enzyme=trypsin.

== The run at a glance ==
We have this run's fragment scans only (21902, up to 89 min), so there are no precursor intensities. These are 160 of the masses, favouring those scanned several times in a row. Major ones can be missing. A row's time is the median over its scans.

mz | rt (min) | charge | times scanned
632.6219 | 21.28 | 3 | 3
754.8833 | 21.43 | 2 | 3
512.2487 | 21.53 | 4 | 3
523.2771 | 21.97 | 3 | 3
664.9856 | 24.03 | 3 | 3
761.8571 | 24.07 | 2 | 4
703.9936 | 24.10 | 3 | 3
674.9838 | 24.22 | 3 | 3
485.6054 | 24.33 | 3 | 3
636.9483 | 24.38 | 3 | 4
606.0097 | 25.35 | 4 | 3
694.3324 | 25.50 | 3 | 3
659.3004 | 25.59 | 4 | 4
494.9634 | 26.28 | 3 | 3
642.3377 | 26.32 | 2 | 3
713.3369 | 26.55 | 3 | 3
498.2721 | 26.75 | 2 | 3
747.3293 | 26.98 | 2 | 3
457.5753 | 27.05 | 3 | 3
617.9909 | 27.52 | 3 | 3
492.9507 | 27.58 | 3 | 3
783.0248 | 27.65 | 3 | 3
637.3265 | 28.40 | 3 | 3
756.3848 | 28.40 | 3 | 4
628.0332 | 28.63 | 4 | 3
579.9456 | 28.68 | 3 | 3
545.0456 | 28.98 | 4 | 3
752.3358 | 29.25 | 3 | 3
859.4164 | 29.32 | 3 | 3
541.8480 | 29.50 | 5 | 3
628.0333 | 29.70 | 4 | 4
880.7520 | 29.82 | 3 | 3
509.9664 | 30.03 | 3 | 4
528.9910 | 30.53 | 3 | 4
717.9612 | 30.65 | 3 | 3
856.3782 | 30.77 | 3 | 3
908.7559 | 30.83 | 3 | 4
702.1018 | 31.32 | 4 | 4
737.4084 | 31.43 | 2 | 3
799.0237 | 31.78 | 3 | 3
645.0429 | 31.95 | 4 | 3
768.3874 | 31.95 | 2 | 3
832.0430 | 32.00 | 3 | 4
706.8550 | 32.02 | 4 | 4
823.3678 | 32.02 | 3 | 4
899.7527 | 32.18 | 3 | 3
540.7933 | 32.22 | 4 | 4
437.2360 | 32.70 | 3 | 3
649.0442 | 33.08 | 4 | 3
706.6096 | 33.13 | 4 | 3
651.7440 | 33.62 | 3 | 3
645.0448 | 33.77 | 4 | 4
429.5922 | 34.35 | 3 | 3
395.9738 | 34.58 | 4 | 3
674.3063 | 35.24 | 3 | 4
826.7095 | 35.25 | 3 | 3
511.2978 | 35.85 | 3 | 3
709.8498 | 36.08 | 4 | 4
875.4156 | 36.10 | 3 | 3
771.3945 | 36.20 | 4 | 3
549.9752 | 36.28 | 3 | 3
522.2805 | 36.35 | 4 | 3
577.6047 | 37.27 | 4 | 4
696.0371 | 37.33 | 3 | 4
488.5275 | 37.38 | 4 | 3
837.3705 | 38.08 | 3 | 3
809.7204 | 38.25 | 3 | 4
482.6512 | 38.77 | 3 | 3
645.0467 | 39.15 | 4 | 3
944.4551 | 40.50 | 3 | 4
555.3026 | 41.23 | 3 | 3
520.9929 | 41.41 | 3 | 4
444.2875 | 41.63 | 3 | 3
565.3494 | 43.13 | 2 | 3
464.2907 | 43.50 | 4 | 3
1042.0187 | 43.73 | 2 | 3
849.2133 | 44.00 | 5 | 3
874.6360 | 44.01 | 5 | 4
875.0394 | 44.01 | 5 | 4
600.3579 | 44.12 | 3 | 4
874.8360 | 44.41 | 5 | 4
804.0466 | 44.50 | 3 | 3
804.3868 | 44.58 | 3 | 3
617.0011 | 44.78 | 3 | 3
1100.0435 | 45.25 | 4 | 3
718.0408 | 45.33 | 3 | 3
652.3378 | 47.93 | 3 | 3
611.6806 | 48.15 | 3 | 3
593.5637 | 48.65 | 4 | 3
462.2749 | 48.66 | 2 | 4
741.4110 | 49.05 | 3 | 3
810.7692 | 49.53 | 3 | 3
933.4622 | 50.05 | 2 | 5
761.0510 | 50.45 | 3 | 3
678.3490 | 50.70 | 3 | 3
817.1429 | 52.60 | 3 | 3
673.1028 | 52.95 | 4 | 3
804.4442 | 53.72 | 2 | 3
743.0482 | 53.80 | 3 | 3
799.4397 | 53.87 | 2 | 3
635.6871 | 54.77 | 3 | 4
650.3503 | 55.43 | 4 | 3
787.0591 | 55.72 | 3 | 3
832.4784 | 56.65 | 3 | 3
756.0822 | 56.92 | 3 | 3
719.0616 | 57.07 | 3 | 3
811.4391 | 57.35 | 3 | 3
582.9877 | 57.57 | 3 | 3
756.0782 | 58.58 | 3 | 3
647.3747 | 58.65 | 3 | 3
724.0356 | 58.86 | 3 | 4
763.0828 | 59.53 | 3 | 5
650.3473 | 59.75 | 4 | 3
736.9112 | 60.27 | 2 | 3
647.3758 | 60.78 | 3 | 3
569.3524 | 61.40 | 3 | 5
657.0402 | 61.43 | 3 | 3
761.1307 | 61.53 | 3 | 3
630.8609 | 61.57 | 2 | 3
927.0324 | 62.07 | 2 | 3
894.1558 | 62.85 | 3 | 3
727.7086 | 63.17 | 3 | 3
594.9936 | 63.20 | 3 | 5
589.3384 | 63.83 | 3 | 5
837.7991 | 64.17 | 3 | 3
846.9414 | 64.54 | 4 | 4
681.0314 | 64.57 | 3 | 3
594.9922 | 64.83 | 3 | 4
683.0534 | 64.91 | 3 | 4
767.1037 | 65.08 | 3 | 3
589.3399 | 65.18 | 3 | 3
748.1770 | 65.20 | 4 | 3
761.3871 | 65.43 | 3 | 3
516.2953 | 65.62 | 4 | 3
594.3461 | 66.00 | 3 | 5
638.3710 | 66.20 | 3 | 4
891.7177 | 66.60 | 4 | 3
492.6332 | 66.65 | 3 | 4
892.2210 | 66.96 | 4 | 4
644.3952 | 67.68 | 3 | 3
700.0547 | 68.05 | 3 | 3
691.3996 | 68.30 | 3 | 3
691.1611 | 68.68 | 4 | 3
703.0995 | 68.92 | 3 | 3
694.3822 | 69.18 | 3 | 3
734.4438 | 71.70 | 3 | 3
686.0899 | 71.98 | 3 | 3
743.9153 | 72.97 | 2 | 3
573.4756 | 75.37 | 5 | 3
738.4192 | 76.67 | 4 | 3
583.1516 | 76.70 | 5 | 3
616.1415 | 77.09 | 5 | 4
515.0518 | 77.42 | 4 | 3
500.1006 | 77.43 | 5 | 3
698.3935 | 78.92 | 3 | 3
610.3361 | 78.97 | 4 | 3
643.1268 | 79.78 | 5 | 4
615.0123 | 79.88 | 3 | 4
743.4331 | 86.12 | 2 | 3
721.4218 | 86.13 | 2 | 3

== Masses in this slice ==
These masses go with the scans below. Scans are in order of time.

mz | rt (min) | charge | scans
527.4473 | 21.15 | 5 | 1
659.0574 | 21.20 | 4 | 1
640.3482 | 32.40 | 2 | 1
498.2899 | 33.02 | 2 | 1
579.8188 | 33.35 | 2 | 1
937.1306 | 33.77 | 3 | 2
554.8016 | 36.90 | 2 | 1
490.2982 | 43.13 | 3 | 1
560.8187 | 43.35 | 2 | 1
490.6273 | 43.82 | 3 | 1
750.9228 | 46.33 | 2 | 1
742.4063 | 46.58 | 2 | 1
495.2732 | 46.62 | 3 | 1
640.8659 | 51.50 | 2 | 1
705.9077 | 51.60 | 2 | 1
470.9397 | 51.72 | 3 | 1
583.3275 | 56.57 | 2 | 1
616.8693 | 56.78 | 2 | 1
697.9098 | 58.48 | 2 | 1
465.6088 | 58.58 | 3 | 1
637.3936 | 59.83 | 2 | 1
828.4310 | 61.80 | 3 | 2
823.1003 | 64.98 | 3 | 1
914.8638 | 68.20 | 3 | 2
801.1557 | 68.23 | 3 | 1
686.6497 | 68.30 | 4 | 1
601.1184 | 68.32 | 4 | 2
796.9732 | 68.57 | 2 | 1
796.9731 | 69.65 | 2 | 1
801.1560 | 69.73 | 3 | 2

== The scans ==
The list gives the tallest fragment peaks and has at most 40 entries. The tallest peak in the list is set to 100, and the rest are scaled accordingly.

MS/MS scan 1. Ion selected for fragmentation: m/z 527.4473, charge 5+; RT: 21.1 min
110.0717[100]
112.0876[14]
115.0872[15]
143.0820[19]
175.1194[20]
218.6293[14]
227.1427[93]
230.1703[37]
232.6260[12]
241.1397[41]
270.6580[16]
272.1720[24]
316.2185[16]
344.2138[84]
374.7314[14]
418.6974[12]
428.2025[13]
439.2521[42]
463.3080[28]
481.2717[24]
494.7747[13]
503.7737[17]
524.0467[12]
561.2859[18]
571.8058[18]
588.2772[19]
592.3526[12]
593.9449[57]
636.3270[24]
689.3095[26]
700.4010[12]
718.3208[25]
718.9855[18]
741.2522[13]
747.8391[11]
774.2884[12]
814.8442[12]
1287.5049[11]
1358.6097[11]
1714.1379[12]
Assignment: [+229.1629]-NHSGNDERDEEDEERESK[+229.1629] (confidence 99%)
Explained peaks:
110.0717: imm H
344.2138: b1
593.9449: y12^3
439.2521: y5^2
241.1397: b2^2
230.1703: tag ion
463.3080: y2
689.3095: y15^3
718.3208: y16^3
481.2717: b2
561.2859: y7^2
503.7737: y6^2
316.2185: a1
112.0876: imm R-NH3
374.7314: y4^2
418.6974: b6-H2O^2
592.3526: y3
524.0467: parent-NH3^5
232.6260: b2-NH3^2
747.8391: y10^2

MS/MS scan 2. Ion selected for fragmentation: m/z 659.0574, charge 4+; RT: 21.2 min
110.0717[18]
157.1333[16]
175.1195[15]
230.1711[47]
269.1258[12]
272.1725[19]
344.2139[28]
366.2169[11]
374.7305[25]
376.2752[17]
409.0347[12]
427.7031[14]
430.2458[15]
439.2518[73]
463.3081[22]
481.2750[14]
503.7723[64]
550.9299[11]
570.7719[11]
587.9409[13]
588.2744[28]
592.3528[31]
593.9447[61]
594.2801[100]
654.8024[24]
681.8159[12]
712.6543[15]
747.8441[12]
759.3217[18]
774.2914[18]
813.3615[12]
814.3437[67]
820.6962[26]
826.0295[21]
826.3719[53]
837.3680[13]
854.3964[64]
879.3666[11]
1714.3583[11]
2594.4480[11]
The same neutral mass as scan 1, at another charge and at about the same time. The peaks in common include that scan's b2, y2, y3, y4^2, y5^2, y6^2, y10^2 and y12^3.
Assignment: [+229.1629]-NHSGNDERDEEDEERESK[+229.1629] (confidence 99%)
Explained peaks:
594.2801: y12^3 iso1
439.2518: y5^2
814.3437: b12^2
854.3964: b6
503.7723: y6^2
593.9447: y12^3
230.1711: tag ion
592.3528: y3
344.2139: b1
374.7305: y4^2
654.8024: parent-NH3^4
463.3081: y2
110.0717: imm H
376.2752: y1
430.2458: y5-H2O^2
481.2750: b2
427.7031: b6^2
837.3680: b6-NH3
747.8441: y10^2
681.8159: y9-NH3^2
366.2169: y4-NH3^2
550.9299: y11^3

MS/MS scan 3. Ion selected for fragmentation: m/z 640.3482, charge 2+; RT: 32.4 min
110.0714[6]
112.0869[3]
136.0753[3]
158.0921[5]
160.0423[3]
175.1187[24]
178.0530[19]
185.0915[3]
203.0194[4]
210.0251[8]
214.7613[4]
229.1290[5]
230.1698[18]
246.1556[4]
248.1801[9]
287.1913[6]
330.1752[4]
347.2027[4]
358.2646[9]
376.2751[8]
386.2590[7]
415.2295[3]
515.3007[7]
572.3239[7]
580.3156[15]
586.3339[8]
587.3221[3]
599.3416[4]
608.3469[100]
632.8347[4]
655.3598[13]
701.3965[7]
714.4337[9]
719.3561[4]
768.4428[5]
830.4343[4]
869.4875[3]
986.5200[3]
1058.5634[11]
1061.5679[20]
Assignment: [+229.1629]-GVEGM[+15.9949]ITTAR (confidence 99%)
Explained peaks:
608.3469: parent-CH4SO^2
175.1187: y1
230.1698: tag ion
655.3598: b5-CH4SO
358.2646: a2
572.3239: b4
386.2590: b2
701.3965: y7-CH4SO
515.3007: b3
287.1913: b1
768.4428: b6-CH4SO
158.0921: y1-NH3
229.1290: y2-NH3
830.4343: y8-CH4SO
347.2027: y3
330.1752: y3-NH3
246.1556: y2
719.3561: b5
869.4875: b7-CH4SO
112.0869: imm R-NH3

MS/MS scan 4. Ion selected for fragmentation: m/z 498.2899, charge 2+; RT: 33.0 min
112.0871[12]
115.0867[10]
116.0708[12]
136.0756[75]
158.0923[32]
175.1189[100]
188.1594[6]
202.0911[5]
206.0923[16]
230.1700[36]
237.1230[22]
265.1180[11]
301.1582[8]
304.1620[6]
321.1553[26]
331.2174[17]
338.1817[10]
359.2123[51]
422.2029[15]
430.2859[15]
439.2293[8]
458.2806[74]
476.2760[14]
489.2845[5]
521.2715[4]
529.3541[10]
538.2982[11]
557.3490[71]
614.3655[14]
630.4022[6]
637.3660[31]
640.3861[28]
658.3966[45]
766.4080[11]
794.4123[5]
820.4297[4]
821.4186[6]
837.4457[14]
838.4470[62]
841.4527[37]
Assignment: not identified

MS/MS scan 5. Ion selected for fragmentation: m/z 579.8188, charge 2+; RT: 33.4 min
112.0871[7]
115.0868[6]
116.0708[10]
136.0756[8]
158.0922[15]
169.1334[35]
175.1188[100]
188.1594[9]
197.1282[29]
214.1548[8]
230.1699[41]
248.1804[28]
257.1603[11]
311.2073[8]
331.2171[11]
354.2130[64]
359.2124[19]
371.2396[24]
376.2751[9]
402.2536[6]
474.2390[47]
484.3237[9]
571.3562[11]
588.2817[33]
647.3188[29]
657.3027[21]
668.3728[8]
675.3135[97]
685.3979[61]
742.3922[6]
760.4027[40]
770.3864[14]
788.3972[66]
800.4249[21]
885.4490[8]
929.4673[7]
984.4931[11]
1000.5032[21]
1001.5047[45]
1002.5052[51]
Assignment: [+229.1629]-EDNSLPVR (confidence 99%)
Explained peaks:
175.1188: y1
675.3135: b4
788.3972: b5
354.2130: y3-NH3
685.3979: y6
474.2390: b2
230.1699: tag ion
760.4027: a5
169.1334: PV-CO internal
588.2817: b3
647.3188: a4
197.1282: PV internal
371.2396: y3
800.4249: y7
657.3027: b4-H2O
359.2124: b1
158.0922: y1-NH3
770.3864: b5-H2O
257.1603: y2-NH3
331.2171: a1
571.3562: y5
484.3237: y4
668.3728: y6-NH3
885.4490: b6
112.0871: imm R-NH3

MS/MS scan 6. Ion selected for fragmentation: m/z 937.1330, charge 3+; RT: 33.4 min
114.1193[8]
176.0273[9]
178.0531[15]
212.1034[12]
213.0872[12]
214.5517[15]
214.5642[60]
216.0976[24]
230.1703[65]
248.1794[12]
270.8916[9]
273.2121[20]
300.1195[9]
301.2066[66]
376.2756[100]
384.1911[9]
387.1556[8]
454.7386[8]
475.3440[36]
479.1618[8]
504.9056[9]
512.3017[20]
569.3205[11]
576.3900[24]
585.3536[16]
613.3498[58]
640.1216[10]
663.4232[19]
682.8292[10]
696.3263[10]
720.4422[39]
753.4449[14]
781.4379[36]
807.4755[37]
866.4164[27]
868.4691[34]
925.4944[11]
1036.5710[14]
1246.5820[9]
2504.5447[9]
Assignment: no confident match

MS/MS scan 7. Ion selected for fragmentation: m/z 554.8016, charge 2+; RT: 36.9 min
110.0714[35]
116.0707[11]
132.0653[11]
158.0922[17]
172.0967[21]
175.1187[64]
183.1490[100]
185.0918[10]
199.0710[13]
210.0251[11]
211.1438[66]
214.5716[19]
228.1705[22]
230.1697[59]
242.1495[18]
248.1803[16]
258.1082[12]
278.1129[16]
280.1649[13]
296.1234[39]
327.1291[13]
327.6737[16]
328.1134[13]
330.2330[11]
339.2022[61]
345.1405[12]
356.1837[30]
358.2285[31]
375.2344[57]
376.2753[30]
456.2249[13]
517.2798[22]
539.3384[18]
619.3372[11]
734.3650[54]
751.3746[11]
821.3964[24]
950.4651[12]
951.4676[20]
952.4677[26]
Assignment: [+229.1629]-QFNDSLR (confidence 99%)
Explained peaks:
175.1187: y1
230.1697: tag ion
375.2344: y3
734.3650: b4
358.2285: b1
821.3964: b5
158.0922: y1-NH3
619.3372: b3
751.3746: y6
330.2330: a1

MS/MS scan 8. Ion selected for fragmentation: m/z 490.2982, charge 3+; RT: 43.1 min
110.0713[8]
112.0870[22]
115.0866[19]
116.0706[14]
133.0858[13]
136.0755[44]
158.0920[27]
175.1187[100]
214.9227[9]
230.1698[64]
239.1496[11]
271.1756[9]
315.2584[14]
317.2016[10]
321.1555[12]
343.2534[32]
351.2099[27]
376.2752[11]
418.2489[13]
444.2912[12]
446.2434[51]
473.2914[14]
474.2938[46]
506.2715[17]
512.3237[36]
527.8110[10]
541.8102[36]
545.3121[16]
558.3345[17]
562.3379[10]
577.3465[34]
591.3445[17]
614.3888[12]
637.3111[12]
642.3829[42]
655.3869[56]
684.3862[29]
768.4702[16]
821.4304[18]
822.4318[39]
Assignment: [+229.1629]-SEVRLPNGVLR (confidence 99%)
Explained peaks:
175.1187: y1
230.1698: tag ion
655.3869: y6
446.2434: b2
541.8102: b8^2
512.3237: y9^2
684.3862: b4-NH3
351.2099: b4^2
158.0920: y1-NH3
112.0870: imm R-NH3
591.3445: b9^2
558.3345: y5
545.3121: b3
768.4702: y7
418.2489: a2
444.2912: y4
317.2016: b1
271.1756: y2-NH3

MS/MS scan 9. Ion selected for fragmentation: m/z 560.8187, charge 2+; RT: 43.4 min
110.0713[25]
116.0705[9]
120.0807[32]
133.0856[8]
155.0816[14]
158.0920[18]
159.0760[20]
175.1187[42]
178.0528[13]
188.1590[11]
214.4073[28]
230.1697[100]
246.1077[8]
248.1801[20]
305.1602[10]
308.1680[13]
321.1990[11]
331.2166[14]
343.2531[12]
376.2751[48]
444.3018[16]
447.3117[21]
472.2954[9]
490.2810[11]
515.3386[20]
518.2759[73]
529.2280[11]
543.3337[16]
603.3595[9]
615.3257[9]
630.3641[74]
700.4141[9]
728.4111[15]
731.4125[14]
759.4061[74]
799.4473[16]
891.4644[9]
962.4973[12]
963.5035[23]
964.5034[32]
Assignment: [+229.1629]-SSNPLAFR (confidence 99%)
Explained peaks:
230.1697: tag ion
518.2759: b3
175.1187: y1
120.0807: imm F
158.0920: y1-NH3
799.4473: b6
728.4111: b5
490.2810: a3
305.1602: y2-NH3
615.3257: b4
603.3595: y5
700.4141: a5

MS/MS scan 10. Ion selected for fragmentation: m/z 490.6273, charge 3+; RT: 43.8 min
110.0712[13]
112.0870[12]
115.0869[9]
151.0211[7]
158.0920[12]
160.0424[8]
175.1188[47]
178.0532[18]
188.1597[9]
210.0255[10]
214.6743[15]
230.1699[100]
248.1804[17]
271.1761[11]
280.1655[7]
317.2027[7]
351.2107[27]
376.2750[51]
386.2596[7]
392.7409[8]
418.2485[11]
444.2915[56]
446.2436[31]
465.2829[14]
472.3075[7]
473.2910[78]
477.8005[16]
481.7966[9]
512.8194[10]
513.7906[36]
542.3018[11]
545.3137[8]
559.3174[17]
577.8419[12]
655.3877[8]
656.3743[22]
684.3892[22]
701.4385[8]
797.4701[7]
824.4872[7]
Relative to scan 8, this peptide measures about 0.99 Da heavier. The peaks in common include that scan's b1, b2, b3, b4^2, y1 and y4. Moved by the same mass, divided by the ion's charge: that scan's b8^2 to 542.3018, y5 to 559.3174, y6 to 656.3743, y9^2 to 512.8194.
Assignment: [+229.1629]-SEVRLPN[+0.9840]GVLR (confidence 99%)
Explained peaks:
230.1699: tag ion
444.2915: y4
175.1188: y1
513.7906: b7^2
446.2436: b2
351.2107: b4^2
684.3892: b4-NH3
656.3743: y6
559.3174: y5
112.0870: imm R-NH3
158.0920: y1-NH3
542.3018: b8^2
418.2485: a2
271.1761: y2-NH3
512.8194: y9^2
545.3137: b3
797.4701: b5-NH3
280.1655: y5^2
317.2027: b1

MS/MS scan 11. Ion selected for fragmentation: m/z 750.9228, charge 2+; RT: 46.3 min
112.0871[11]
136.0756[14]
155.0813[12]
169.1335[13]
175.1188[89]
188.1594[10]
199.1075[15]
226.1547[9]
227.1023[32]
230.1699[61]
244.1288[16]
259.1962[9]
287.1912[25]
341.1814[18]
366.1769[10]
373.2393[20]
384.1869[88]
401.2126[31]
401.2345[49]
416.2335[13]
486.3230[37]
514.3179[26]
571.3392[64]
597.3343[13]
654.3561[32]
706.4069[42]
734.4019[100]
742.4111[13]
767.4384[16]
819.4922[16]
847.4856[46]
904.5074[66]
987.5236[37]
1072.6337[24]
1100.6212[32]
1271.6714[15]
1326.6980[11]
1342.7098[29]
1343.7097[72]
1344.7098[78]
Assignment: [+229.1629]-GNIGYIGPVPER (confidence 99%)
Explained peaks:
734.4019: b5
175.1188: y1
384.1869: y3-NH3
904.5074: b7
571.3392: b4
230.1699: tag ion
401.2345: b2
847.4856: b6
706.4069: a5
987.5236: y9
486.3230: a3
227.1023: PE internal
654.3561: y6
1100.6212: b9
401.2126: y3
514.3179: b3
287.1912: b1
1072.6337: a9
373.2393: a2
767.4384: y7
819.4922: a6
199.1075: PE-CO internal
136.0756: imm Y
597.3343: y5
742.4111: parent-NH3^2
155.0813: GP internal
112.0871: imm R-NH3
259.1962: a1

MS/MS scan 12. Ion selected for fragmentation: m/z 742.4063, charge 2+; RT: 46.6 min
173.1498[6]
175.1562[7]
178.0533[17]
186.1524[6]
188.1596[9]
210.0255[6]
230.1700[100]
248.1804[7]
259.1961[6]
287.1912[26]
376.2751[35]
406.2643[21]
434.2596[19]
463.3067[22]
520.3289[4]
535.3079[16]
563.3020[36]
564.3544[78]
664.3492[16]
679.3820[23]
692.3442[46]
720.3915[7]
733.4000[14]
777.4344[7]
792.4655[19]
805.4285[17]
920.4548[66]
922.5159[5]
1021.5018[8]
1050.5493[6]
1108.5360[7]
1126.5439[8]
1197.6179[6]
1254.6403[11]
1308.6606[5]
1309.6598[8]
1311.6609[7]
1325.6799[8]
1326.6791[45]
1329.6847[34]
Assignment: [+229.1629]-GFEELDTSK[+229.1629] (confidence 99%)
Explained peaks:
230.1700: tag ion
564.3544: y3
920.4548: b6
692.3442: b4
563.3020: b3
376.2751: y1
287.1912: b1
679.3820: y4
463.3067: y2
406.2643: a2
434.2596: b2
792.4655: y5
805.4285: b5
664.3492: a4
535.3079: a3
733.4000: parent-H2O^2
1021.5018: b7
777.4344: a5
1108.5360: b8
1050.5493: y7
1197.6179: y8
259.1961: a1

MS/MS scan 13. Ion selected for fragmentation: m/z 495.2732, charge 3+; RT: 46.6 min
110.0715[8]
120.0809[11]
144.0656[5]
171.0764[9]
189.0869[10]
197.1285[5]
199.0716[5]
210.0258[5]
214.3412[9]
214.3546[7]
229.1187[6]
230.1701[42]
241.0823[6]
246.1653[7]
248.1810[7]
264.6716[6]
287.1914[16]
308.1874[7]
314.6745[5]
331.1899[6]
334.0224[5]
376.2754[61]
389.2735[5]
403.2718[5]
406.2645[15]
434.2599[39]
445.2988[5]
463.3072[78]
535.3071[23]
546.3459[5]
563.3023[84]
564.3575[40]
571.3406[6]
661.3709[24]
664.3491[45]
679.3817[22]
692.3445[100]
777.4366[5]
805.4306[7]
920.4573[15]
Same neutral mass as scan 12, in a different charge state and at about the same time. Shared peaks include scan 12's b3, b4, b5, b6, y1, y2, y3 and y4.
Assignment: [+229.1629]-GFEELDTSK[+229.1629] (confidence 99%)
Explained peaks:
692.3445: b4
563.3023: b3
463.3072: y2
376.2754: y1
664.3491: a4
230.1701: tag ion
564.3575: y3
434.2599: b2
661.3709: y4-H2O
535.3071: a3
679.3817: y4
287.1914: b1
920.4573: b6
406.2645: a2
120.0809: imm F
189.0869: TS internal
171.0764: TS-H2O internal
805.4306: b5
229.1187: LD internal
331.1899: y4-H2O^2
445.2988: y2-H2O
777.4366: a5
546.3459: y3-H2O

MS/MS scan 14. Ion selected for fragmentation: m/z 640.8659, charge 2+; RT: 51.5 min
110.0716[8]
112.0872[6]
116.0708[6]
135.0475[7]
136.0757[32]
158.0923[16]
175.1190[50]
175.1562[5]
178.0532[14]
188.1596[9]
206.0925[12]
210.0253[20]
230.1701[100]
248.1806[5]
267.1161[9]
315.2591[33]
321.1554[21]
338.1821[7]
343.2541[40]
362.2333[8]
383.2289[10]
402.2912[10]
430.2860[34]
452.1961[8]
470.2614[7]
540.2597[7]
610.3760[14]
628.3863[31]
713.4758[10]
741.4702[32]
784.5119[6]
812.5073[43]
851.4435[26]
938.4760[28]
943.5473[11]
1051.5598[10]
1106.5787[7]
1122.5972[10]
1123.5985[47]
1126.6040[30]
Assignment: [+229.1629]-LSPTLAMYR (confidence 99%)
Explained peaks:
230.1701: tag ion
175.1190: y1
812.5073: b6
343.2541: b1
430.2860: b2
315.2591: a1
741.4702: b5
136.0757: imm Y
628.3863: b4
938.4760: y8
851.4435: y7
321.1554: y2-NH3
158.0923: y1-NH3
610.3760: b4-H2O
943.5473: b7
383.2289: PTLA internal
713.4758: a5
402.2912: a2
452.1961: y3-NH3
540.2597: y4
338.1821: y2
112.0872: imm R-NH3
784.5119: a6

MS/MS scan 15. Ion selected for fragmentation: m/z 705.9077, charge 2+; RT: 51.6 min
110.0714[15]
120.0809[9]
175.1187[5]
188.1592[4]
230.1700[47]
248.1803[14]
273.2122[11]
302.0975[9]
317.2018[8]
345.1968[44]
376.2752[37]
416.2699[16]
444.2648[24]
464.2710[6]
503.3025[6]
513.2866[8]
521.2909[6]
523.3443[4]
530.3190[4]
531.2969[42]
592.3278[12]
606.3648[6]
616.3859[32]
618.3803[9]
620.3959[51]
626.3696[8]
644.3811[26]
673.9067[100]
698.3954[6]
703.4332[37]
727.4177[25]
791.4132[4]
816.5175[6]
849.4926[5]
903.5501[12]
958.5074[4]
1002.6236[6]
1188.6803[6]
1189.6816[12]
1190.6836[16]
Assignment: [+229.1629]-DVSIM[+15.9949]PFK[+229.1629] (confidence 99%)
Explained peaks:
673.9067: parent-CH4SO^2
620.3959: y3
230.1700: tag ion
345.1968: b1
531.2969: b3
376.2752: y1
703.4332: y4-CH4SO
616.3859: a4
644.3811: b4
727.4177: b5-CH4SO
444.2648: b2
416.2699: a2
903.5501: y6-CH4SO
120.0809: imm F
513.2866: b3-H2O
317.2018: a1
626.3696: b4-H2O
503.3025: a3
816.5175: y5-CH4SO
1002.6236: y7-CH4SO
791.4132: b5
523.3443: y2

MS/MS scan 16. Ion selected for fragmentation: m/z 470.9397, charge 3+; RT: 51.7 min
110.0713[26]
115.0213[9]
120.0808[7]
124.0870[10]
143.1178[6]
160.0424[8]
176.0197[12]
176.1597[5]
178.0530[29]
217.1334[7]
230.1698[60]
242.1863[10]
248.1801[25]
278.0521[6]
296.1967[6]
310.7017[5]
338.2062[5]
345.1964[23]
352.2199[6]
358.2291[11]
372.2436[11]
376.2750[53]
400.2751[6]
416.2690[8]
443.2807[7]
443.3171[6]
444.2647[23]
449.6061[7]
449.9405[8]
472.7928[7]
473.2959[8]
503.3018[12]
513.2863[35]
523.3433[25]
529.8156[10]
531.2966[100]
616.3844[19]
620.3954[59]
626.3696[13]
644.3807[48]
Same neutral mass as scan 15, at another charge and at about the same time. The peaks in common include that scan's b1, b2, b3, b4, y1, y2 and y3.
Assignment: [+229.1629]-DVSIM[+15.9949]PFK[+229.1629] (confidence 99%)
Explained peaks:
531.2966: b3
230.1698: tag ion
620.3954: y3
376.2750: y1
644.3807: b4
513.2863: b3-H2O
523.3433: y2
444.2647: b2
345.1964: b1
616.3844: a4
626.3696: b4-H2O
503.3018: a3
449.9405: parent-CH4SO^3 iso1
416.2690: a2
120.0808: imm F
449.6061: parent-CH4SO^3
310.7017: y3^2

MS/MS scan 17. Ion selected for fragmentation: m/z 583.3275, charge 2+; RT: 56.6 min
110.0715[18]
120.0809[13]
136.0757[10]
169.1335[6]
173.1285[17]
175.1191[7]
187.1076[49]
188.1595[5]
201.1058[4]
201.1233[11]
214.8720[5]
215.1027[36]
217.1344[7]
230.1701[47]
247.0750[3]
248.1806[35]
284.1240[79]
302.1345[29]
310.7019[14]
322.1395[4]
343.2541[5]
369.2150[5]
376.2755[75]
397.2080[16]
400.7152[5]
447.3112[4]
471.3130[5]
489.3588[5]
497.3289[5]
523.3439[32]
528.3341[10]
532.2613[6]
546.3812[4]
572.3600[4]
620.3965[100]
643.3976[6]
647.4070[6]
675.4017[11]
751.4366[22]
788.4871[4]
Compared with scan 16, this peptide measures about 245.16 Da lighter. Recurring here: scan 16's y1, y2 and y3.
Assignment: DVSIMPFK[+229.1629] (confidence 99%)
Explained peaks:
620.3965: y3
284.1240: b3-H2O
376.2755: y1
187.1076: a2
230.1701: tag ion
215.1027: b2
523.3439: y2
302.1345: b3
751.4366: y4
173.1285: SI-CO internal
397.2080: b4-H2O
120.0809: imm F
201.1233: SI internal

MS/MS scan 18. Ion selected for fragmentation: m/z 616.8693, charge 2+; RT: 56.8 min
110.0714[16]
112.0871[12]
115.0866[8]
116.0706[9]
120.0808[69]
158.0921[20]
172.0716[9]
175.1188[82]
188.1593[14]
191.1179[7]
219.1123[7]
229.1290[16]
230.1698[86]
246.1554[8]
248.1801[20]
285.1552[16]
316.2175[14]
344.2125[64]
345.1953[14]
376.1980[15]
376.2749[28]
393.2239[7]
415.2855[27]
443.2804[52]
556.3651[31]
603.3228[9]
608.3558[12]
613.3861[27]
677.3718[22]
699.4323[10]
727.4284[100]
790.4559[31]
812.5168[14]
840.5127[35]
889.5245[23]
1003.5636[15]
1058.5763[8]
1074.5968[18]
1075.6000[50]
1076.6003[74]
Assignment: [+229.1629]-NVIGNIFAR (confidence 99%)
Explained peaks:
727.4284: b5
230.1698: tag ion
175.1188: y1
120.0808: imm F
344.2125: b1
443.2804: b2
840.5127: b6
556.3651: b3
790.4559: y7
415.2855: a2
613.3861: b4
889.5245: y8
677.3718: y6
158.0921: y1-NH3
285.1552: IGN internal
229.1290: y2-NH3
376.1980: y3-NH3
812.5168: a6
316.2175: a1
608.3558: parent-NH3^2
112.0871: imm R-NH3
699.4323: a5
172.0716: GN internal
603.3228: y5-NH3
246.1554: y2
393.2239: y3
191.1179: FA-CO internal
219.1123: FA internal

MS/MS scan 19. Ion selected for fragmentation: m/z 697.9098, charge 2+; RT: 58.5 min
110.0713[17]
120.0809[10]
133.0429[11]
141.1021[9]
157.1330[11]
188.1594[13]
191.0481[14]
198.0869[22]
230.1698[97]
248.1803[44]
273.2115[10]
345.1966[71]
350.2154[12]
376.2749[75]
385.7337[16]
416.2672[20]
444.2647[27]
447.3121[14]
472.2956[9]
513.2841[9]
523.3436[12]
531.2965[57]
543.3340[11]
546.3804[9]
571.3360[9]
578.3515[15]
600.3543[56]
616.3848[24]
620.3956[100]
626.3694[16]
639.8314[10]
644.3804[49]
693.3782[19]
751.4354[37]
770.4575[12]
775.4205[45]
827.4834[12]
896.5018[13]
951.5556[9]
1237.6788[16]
Compared with scan 17, the neutral mass is about 229.16 Da heavier. The peaks in common include that scan's y1, y2, y3 and y4. Moved by the same mass: that scan's b2 to 444.2647, b3 to 531.2965.
Assignment: [+229.1629]-DVSIMPFK[+229.1629] (confidence 99%)
Explained peaks:
620.3956: y3
230.1698: tag ion
376.2749: y1
345.1966: b1
531.2965: b3
644.3804: b4
775.4205: b5
751.4354: y4
444.2647: b2
616.3848: a4
416.2672: a2
626.3694: b4-H2O
523.3436: y2
120.0809: imm F
513.2841: b3-H2O
951.5556: y6

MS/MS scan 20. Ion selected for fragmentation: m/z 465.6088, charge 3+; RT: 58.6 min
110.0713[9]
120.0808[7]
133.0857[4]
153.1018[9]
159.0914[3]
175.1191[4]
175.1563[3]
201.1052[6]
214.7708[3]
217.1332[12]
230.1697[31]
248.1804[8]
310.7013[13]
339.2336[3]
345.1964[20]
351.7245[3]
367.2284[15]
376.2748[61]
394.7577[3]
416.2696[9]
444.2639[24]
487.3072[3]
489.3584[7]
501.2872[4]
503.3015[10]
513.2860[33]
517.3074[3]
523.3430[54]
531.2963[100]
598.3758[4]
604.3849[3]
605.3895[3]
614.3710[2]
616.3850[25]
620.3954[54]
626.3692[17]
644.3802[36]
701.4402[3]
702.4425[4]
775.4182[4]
Same neutral mass as scan 19, at another charge and at about the same time. Recurring here: scan 19's b1, b2, b3, b4, b5, y1, y2 and y3.
Assignment: [+229.1629]-DVSIMPFK[+229.1629] (confidence 99%)
Explained peaks:
531.2963: b3
376.2748: y1
620.3954: y3
523.3430: y2
644.3802: b4
513.2860: b3-H2O
230.1697: tag ion
616.3850: a4
444.2639: b2
345.1964: b1
626.3692: b4-H2O
310.7013: y3^2
503.3015: a3
416.2696: a2
120.0808: imm F
775.4182: b5

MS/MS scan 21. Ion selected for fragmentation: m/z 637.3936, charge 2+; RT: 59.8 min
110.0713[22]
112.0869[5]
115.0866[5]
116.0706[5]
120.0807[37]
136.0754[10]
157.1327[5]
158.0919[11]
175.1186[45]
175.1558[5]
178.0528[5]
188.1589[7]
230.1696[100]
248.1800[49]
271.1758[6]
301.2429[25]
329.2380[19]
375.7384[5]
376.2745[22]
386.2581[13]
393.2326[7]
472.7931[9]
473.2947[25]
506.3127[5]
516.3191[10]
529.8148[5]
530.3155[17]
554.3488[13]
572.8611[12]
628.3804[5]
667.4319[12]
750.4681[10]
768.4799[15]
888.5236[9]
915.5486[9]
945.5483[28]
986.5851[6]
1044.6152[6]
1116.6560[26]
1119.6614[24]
Assignment: [+229.1629]-VGPALTFALR (confidence 99%)
Explained peaks:
230.1696: tag ion
175.1186: y1
120.0807: imm F
945.5483: y9
301.2429: a1
329.2380: b1
768.4799: b6
386.2581: b2
554.3488: b4
667.4319: b5
158.0919: y1-NH3
750.4681: b6-H2O
915.5486: b7
888.5236: y8
986.5851: b8
271.1758: y2-NH3
506.3127: y4
112.0869: imm R-NH3

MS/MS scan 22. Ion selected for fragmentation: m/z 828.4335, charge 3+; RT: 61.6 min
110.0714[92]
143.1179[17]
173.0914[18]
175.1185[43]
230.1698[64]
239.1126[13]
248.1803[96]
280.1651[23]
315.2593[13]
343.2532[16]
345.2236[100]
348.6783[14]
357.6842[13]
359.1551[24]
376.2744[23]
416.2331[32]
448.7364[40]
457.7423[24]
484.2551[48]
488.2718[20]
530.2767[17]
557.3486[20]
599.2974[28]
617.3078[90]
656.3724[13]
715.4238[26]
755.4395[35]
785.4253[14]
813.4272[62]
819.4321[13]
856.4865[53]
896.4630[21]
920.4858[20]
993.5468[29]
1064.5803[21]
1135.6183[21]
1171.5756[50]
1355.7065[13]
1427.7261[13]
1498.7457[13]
Assignment: [+229.1629]-ADNSPVTAADIAAHTVIM[+15.9949]DGLR (confidence 99%)
Explained peaks:
345.2236: y3
110.0714: imm H
617.3078: b4
230.1698: tag ion
813.4272: b6
856.4865: y8-CH4SO
1171.5756: b10
175.1185: y1
755.4395: y7-CH4SO
416.2331: b2
993.5468: y9-CH4SO
599.2974: b4-H2O
359.1551: TAAD internal
896.4630: b7-H2O
1064.5803: y10-CH4SO
1135.6183: y11-CH4SO
920.4858: y8
173.0914: TA internal
530.2767: b3
819.4321: y7
1427.7261: y13
1355.7065: b12
239.1126: HT internal
656.3724: y6-CH4SO

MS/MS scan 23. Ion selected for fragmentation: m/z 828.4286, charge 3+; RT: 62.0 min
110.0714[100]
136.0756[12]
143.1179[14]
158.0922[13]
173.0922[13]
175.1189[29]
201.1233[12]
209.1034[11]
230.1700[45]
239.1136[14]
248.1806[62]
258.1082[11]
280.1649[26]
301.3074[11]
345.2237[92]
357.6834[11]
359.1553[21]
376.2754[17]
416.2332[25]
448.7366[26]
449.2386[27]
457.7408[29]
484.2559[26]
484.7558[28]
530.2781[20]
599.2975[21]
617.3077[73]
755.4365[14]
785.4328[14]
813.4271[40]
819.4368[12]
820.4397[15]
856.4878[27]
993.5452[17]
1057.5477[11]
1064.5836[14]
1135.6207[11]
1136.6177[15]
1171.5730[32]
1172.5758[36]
The same precursor as scan 22 and at about the same time. The peaks in common include scan 22's b2, b3, b4, b6, b10, y1, y3 and y7.
Assignment: [+229.1629]-ADNSPVTAADIAAHTVIM[+15.9949]DGLR (confidence 90%)
Explained peaks:
110.0714: imm H
345.2237: y3
617.3077: b4
230.1700: tag ion
813.4271: b6
1172.5758: b10 iso1
1171.5730: b10
175.1189: y1
856.4878: y8-CH4SO
416.2332: b2
599.2975: b4-H2O
359.1553: TAAD internal
530.2781: b3
993.5452: y9-CH4SO
1136.6177: y11-CH4SO iso1
1064.5836: y10-CH4SO
755.4365: y7-CH4SO
785.4328: a6
239.1136: HT internal
173.0922: TA internal
158.0922: y1-NH3
819.4368: y7
201.1233: VT internal
1057.5477: y9
1135.6207: y11-CH4SO
209.1034: AH internal
258.1082: AAD internal

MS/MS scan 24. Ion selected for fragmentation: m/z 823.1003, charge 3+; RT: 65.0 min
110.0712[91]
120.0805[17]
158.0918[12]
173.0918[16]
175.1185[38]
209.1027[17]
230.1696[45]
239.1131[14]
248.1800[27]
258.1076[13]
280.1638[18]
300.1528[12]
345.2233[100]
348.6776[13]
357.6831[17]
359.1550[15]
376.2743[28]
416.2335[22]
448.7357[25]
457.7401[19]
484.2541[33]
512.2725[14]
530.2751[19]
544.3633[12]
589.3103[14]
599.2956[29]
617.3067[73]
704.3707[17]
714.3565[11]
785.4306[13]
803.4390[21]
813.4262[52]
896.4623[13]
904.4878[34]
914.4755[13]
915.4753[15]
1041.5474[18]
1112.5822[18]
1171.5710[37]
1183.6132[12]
Relative to scan 23, the neutral mass is about 15.98 Da lighter. Recurring here: scan 23's b2, b3, b4, b6, b10, y1 and y3. Moved by the same mass: that scan's y7 to 803.4390, y9 to 1041.5474.
Assignment: [+229.1629]-ADNSPVTAADIAAHTVIMDGLR (confidence 99%)
Explained peaks:
345.2233: y3
110.0712: imm H
617.3067: b4
813.4262: b6
230.1696: tag ion
175.1185: y1
1171.5710: b10
904.4878: y8
599.2956: b4-H2O
416.2335: b2
803.4390: y7
530.2751: b3
1112.5822: y10
1041.5474: y9
704.3707: y6
209.1027: AH internal
173.0918: TA internal
915.4753: b7 iso1
359.1550: TAAD internal
239.1131: HT internal
589.3103: a4
258.1076: AAD internal
896.4623: b7-H2O
914.4755: b7
785.4306: y7-H2O
300.1528: ADI internal
158.0918: y1-NH3
1183.6132: y11
714.3565: b5

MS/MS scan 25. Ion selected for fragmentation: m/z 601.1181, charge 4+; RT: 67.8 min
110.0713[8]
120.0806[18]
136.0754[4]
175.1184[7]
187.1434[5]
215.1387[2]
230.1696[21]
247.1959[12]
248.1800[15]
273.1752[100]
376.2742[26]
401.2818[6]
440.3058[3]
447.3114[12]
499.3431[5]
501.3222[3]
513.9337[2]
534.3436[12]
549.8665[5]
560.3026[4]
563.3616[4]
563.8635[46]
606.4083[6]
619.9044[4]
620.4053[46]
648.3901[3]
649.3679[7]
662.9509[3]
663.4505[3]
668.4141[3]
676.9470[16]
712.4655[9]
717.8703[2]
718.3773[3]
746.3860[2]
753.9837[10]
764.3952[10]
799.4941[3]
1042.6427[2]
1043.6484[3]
Assignment: [+229.1629]-LTK[+229.1629]PVELIATLDDSAK[+229.1629] (confidence 99%)
Explained peaks:
620.4053: b7^2
563.8635: b6^2
376.2742: y1
230.1696: tag ion
676.9470: b8^2
534.3436: y3
447.3114: y2
764.3952: y5
753.9837: b10-H2O^2
712.4655: b9^2
649.3679: y4
401.2818: b3^2
499.3431: b5^2
187.1434: TL-CO internal
746.3860: y5-H2O
215.1387: TL internal

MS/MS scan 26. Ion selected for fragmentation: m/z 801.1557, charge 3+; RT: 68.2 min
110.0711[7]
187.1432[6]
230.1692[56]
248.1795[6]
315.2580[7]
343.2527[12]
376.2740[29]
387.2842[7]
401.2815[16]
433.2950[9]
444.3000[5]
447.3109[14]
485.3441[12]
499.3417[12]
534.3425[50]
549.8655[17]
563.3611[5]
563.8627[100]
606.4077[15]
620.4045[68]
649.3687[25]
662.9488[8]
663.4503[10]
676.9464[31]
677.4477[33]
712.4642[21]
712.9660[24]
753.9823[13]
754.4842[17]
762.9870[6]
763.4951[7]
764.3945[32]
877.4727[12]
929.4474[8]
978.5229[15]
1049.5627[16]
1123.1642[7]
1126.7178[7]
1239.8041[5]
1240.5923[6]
The same neutral mass as scan 25, in a different charge state and at about the same time. Recurring here: scan 25's b7^2, b8^2, b9^2, y1, y2, y3, y4 and y5.
Assignment: [+229.1629]-LTK[+229.1629]PVELIATLDDSAK[+229.1629] (confidence 99%)
Explained peaks:
563.8627: b6^2
620.4045: b7^2
230.1692: tag ion
534.3425: y3
677.4477: b8^2 iso1
764.3945: y5
676.9464: b8^2
376.2740: y1
649.3687: y4
712.9660: b9^2 iso1
712.4642: b9^2
754.4842: b10-H2O^2 iso1
1049.5627: y8
401.2815: b3^2
978.5229: y7
447.3109: y2
753.9823: b10-H2O^2
499.3417: b5^2
343.2527: b1
877.4727: y6
763.4951: b10^2 iso1
1126.7178: b6
315.2580: a1
762.9870: b10^2
444.3000: b2
1239.8041: b7

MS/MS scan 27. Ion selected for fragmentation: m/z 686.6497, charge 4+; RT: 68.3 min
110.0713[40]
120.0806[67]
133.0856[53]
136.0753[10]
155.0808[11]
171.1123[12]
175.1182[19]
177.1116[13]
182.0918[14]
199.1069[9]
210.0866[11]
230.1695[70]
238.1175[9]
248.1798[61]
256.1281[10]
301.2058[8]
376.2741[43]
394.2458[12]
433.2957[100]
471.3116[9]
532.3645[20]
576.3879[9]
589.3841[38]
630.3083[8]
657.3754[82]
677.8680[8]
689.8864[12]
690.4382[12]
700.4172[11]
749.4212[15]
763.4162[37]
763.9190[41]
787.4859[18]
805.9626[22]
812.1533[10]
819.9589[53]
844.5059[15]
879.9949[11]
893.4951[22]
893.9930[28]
Assignment: [+229.1629]-AGLADPNRPIGSFLFLGPTGVGK[+229.1629] with an M+1 precursor (confidence 99%)
Explained peaks:
433.2957: y2
657.3754: b5
230.1695: tag ion
120.0806: imm F
819.9589: b14^2
376.2741: y1
763.9190: b13^2 iso1
589.3841: y4
763.4162: b13^2
893.9930: b15^2 iso1
893.4951: b15^2
532.3645: y3
787.4859: y6
844.5059: y7
690.4382: y5
689.8864: b12^2
171.1123: GL internal
394.2458: y6^2
155.0808: GP internal
256.1281: GPT internal
238.1175: GPT-H2O internal
471.3116: b3
199.1069: PT internal
301.2058: b1

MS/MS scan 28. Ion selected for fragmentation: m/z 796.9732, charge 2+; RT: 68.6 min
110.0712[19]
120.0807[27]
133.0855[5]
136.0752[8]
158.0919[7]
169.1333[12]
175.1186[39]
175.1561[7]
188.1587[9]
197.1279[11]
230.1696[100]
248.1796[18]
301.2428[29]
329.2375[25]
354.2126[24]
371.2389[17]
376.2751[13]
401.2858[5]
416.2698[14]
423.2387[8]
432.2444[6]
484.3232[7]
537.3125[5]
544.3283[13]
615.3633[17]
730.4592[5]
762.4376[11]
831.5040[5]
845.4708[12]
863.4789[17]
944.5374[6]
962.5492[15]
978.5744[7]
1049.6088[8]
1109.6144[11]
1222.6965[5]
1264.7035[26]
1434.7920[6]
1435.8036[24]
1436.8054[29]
Assignment: [+229.1629]-VSQAFTVFLPVR (confidence 99%)
Explained peaks:
230.1696: tag ion
175.1186: y1
301.2428: a1
120.0807: imm F
1264.7035: y11
329.2375: b1
354.2126: y3-NH3
371.2389: y3
863.4789: b6
615.3633: b4
962.5492: b7
416.2698: b2
544.3283: b3
169.1333: PV-CO internal
845.4708: b6-H2O
197.1279: PV internal
762.4376: b5
1109.6144: b8
1049.6088: y9
978.5744: y8
484.3232: y4
158.0919: y1-NH3
944.5374: b7-H2O
831.5040: y7
1222.6965: b9
730.4592: y6

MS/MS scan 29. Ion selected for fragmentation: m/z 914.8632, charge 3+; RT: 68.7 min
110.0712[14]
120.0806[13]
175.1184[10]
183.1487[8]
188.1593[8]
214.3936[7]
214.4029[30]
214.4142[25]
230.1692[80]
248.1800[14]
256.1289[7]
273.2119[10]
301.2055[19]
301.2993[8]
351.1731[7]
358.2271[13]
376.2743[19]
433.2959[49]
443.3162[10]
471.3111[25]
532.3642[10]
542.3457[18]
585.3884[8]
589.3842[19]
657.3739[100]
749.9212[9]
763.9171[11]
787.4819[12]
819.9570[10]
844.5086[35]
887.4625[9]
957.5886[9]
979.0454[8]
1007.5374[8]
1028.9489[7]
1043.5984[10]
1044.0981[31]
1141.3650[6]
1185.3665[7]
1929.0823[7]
Assignment: [+229.1629]-AGLADPNRPIGSFLFLGPTGVGK[+229.1629] (confidence 99%)
Explained peaks:
657.3739: b5
230.1692: tag ion
433.2959: y2
844.5086: y7
471.3111: b3
301.2055: b1
376.2743: y1
589.3842: y4
542.3457: b4
358.2271: b2
120.0806: imm F
787.4819: y6
273.2119: a1
532.3642: y3
443.3162: a3
1043.5984: y18^2
819.9570: b14^2
957.5886: y8
1007.5374: b8-NH3
256.1289: GPT internal

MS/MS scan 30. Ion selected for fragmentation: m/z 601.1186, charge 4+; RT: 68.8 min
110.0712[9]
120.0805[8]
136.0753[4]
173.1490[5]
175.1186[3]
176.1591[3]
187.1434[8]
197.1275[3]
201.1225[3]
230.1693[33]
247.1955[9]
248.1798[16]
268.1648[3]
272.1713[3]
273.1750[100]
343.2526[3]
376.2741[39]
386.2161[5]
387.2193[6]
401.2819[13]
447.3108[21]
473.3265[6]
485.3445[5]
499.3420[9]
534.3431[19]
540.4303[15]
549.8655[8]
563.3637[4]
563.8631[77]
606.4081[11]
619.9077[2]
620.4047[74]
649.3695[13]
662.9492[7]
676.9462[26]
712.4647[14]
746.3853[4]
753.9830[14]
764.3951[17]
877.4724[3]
Same neutral mass as scan 26, in a different charge state. The peaks in common include scan 26's b8^2, b9^2, y1, y2, y3, y4, y5 and y6.
Assignment: [+229.1629]-LTK[+229.1629]PVELIATLDDSAK[+229.1629] (confidence 99%)
Explained peaks:
563.8631: b6^2
620.4047: b7^2
376.2741: y1
230.1693: tag ion
676.9462: b8^2
447.3108: y2
534.3431: y3
764.3951: y5
753.9830: b10-H2O^2
712.4647: b9^2
401.2819: b3^2
649.3695: y4
499.3420: b5^2
746.3853: y5-H2O
343.2526: b1
877.4724: y6
197.1275: PV internal

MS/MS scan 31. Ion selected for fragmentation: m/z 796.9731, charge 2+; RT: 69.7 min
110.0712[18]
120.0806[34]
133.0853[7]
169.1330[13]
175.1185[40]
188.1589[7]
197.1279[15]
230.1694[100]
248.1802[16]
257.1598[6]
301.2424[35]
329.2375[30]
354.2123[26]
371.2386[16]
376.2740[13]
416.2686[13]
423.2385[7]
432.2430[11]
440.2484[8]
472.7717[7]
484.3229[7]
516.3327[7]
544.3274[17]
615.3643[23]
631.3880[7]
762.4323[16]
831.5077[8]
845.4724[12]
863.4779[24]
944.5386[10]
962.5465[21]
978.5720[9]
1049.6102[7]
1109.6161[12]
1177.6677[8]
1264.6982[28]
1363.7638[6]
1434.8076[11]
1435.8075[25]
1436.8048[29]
The same precursor as scan 28. The peaks in common include that scan's b8, y1, y3, y4, y7, y8, y9 and y11.
Assignment: [+229.1629]-VSQAFTVFLPVR (confidence 99%)
Explained peaks:
230.1694: tag ion
175.1185: y1
301.2424: a1
120.0806: imm F
329.2375: b1
1264.6982: y11
354.2123: y3-NH3
863.4779: b6
615.3643: b4
962.5465: b7
544.3274: b3
371.2386: y3
762.4323: b5
197.1279: PV internal
416.2686: b2
169.1330: PV-CO internal
845.4724: b6-H2O
1109.6161: b8
944.5386: b7-H2O
978.5720: y8
831.5077: y7
1177.6677: y10
1049.6102: y9
516.3327: a3
631.3880: y5
484.3229: y4
257.1598: y2-NH3

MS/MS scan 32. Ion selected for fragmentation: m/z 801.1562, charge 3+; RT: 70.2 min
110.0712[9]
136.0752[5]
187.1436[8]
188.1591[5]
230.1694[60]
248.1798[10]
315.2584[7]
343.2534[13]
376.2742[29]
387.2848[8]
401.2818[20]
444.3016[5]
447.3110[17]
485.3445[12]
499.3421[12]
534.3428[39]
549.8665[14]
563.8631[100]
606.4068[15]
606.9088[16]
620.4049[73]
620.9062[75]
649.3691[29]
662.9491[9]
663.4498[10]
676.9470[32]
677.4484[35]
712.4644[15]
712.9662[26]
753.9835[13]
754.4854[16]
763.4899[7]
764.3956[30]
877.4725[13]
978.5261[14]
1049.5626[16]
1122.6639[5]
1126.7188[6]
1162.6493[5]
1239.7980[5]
Same neutral mass as scan 30, in a different charge state. The peaks in common include scan 30's b8^2, b9^2, y1, y2, y3, y4, y5 and y6.
Assignment: [+229.1629]-LTK[+229.1629]PVELIATLDDSAK[+229.1629] (confidence 99%)
Explained peaks:
563.8631: b6^2
620.9062: b7^2 iso1
620.4049: b7^2
230.1694: tag ion
534.3428: y3
677.4484: b8^2 iso1
676.9470: b8^2
764.3956: y5
376.2742: y1
649.3691: y4
712.9662: b9^2 iso1
401.2818: b3^2
447.3110: y2
754.4854: b10-H2O^2 iso1
1049.5626: y8
712.4644: b9^2
978.5261: y7
343.2534: b1
753.9835: b10-H2O^2
877.4725: y6
499.3421: b5^2
315.2584: a1
1126.7188: b6
1162.6493: y9
444.3016: b2
1239.7980: b7

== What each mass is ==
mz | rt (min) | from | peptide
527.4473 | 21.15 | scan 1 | [+229.1629]-NHSGNDERDEEDEERESK[+229.1629]
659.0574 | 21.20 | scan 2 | [+229.1629]-NHSGNDERDEEDEERESK[+229.1629]
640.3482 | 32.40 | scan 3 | [+229.1629]-GVEGM[+15.9949]ITTAR
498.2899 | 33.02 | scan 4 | not assigned
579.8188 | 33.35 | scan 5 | [+229.1629]-EDNSLPVR
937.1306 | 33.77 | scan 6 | not assigned
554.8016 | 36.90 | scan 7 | [+229.1629]-QFNDSLR
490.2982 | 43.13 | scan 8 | [+229.1629]-SEVRLPNGVLR
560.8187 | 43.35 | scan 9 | [+229.1629]-SSNPLAFR
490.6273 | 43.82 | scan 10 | [+229.1629]-SEVRLPN[+0.9840]GVLR
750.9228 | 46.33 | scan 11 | [+229.1629]-GNIGYIGPVPER
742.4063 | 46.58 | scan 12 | [+229.1629]-GFEELDTSK[+229.1629]
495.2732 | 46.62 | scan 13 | [+229.1629]-GFEELDTSK[+229.1629]
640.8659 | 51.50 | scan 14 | [+229.1629]-LSPTLAMYR
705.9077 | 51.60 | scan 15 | [+229.1629]-DVSIM[+15.9949]PFK[+229.1629]
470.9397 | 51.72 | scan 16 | [+229.1629]-DVSIM[+15.9949]PFK[+229.1629]
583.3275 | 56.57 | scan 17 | DVSIMPFK[+229.1629]
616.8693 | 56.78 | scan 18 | [+229.1629]-NVIGNIFAR
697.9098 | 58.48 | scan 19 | [+229.1629]-DVSIMPFK[+229.1629]
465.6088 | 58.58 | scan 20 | [+229.1629]-DVSIMPFK[+229.1629]
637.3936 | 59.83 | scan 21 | [+229.1629]-VGPALTFALR
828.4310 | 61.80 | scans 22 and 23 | [+229.1629]-ADNSPVTAADIAAHTVIM[+15.9949]DGLR
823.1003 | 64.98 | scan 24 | [+229.1629]-ADNSPVTAADIAAHTVIMDGLR
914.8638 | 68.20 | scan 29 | [+229.1629]-AGLADPNRPIGSFLFLGPTGVGK[+229.1629]
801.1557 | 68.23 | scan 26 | [+229.1629]-LTK[+229.1629]PVELIATLDDSAK[+229.1629]
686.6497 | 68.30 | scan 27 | [+229.1629]-AGLADPNRPIGSFLFLGPTGVGK[+229.1629] with an M+1 precursor
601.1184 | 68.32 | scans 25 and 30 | [+229.1629]-LTK[+229.1629]PVELIATLDDSAK[+229.1629]
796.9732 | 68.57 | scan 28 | [+229.1629]-VSQAFTVFLPVR
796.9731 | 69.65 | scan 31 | [+229.1629]-VSQAFTVFLPVR
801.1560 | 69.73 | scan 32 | [+229.1629]-LTK[+229.1629]PVELIATLDDSAK[+229.1629]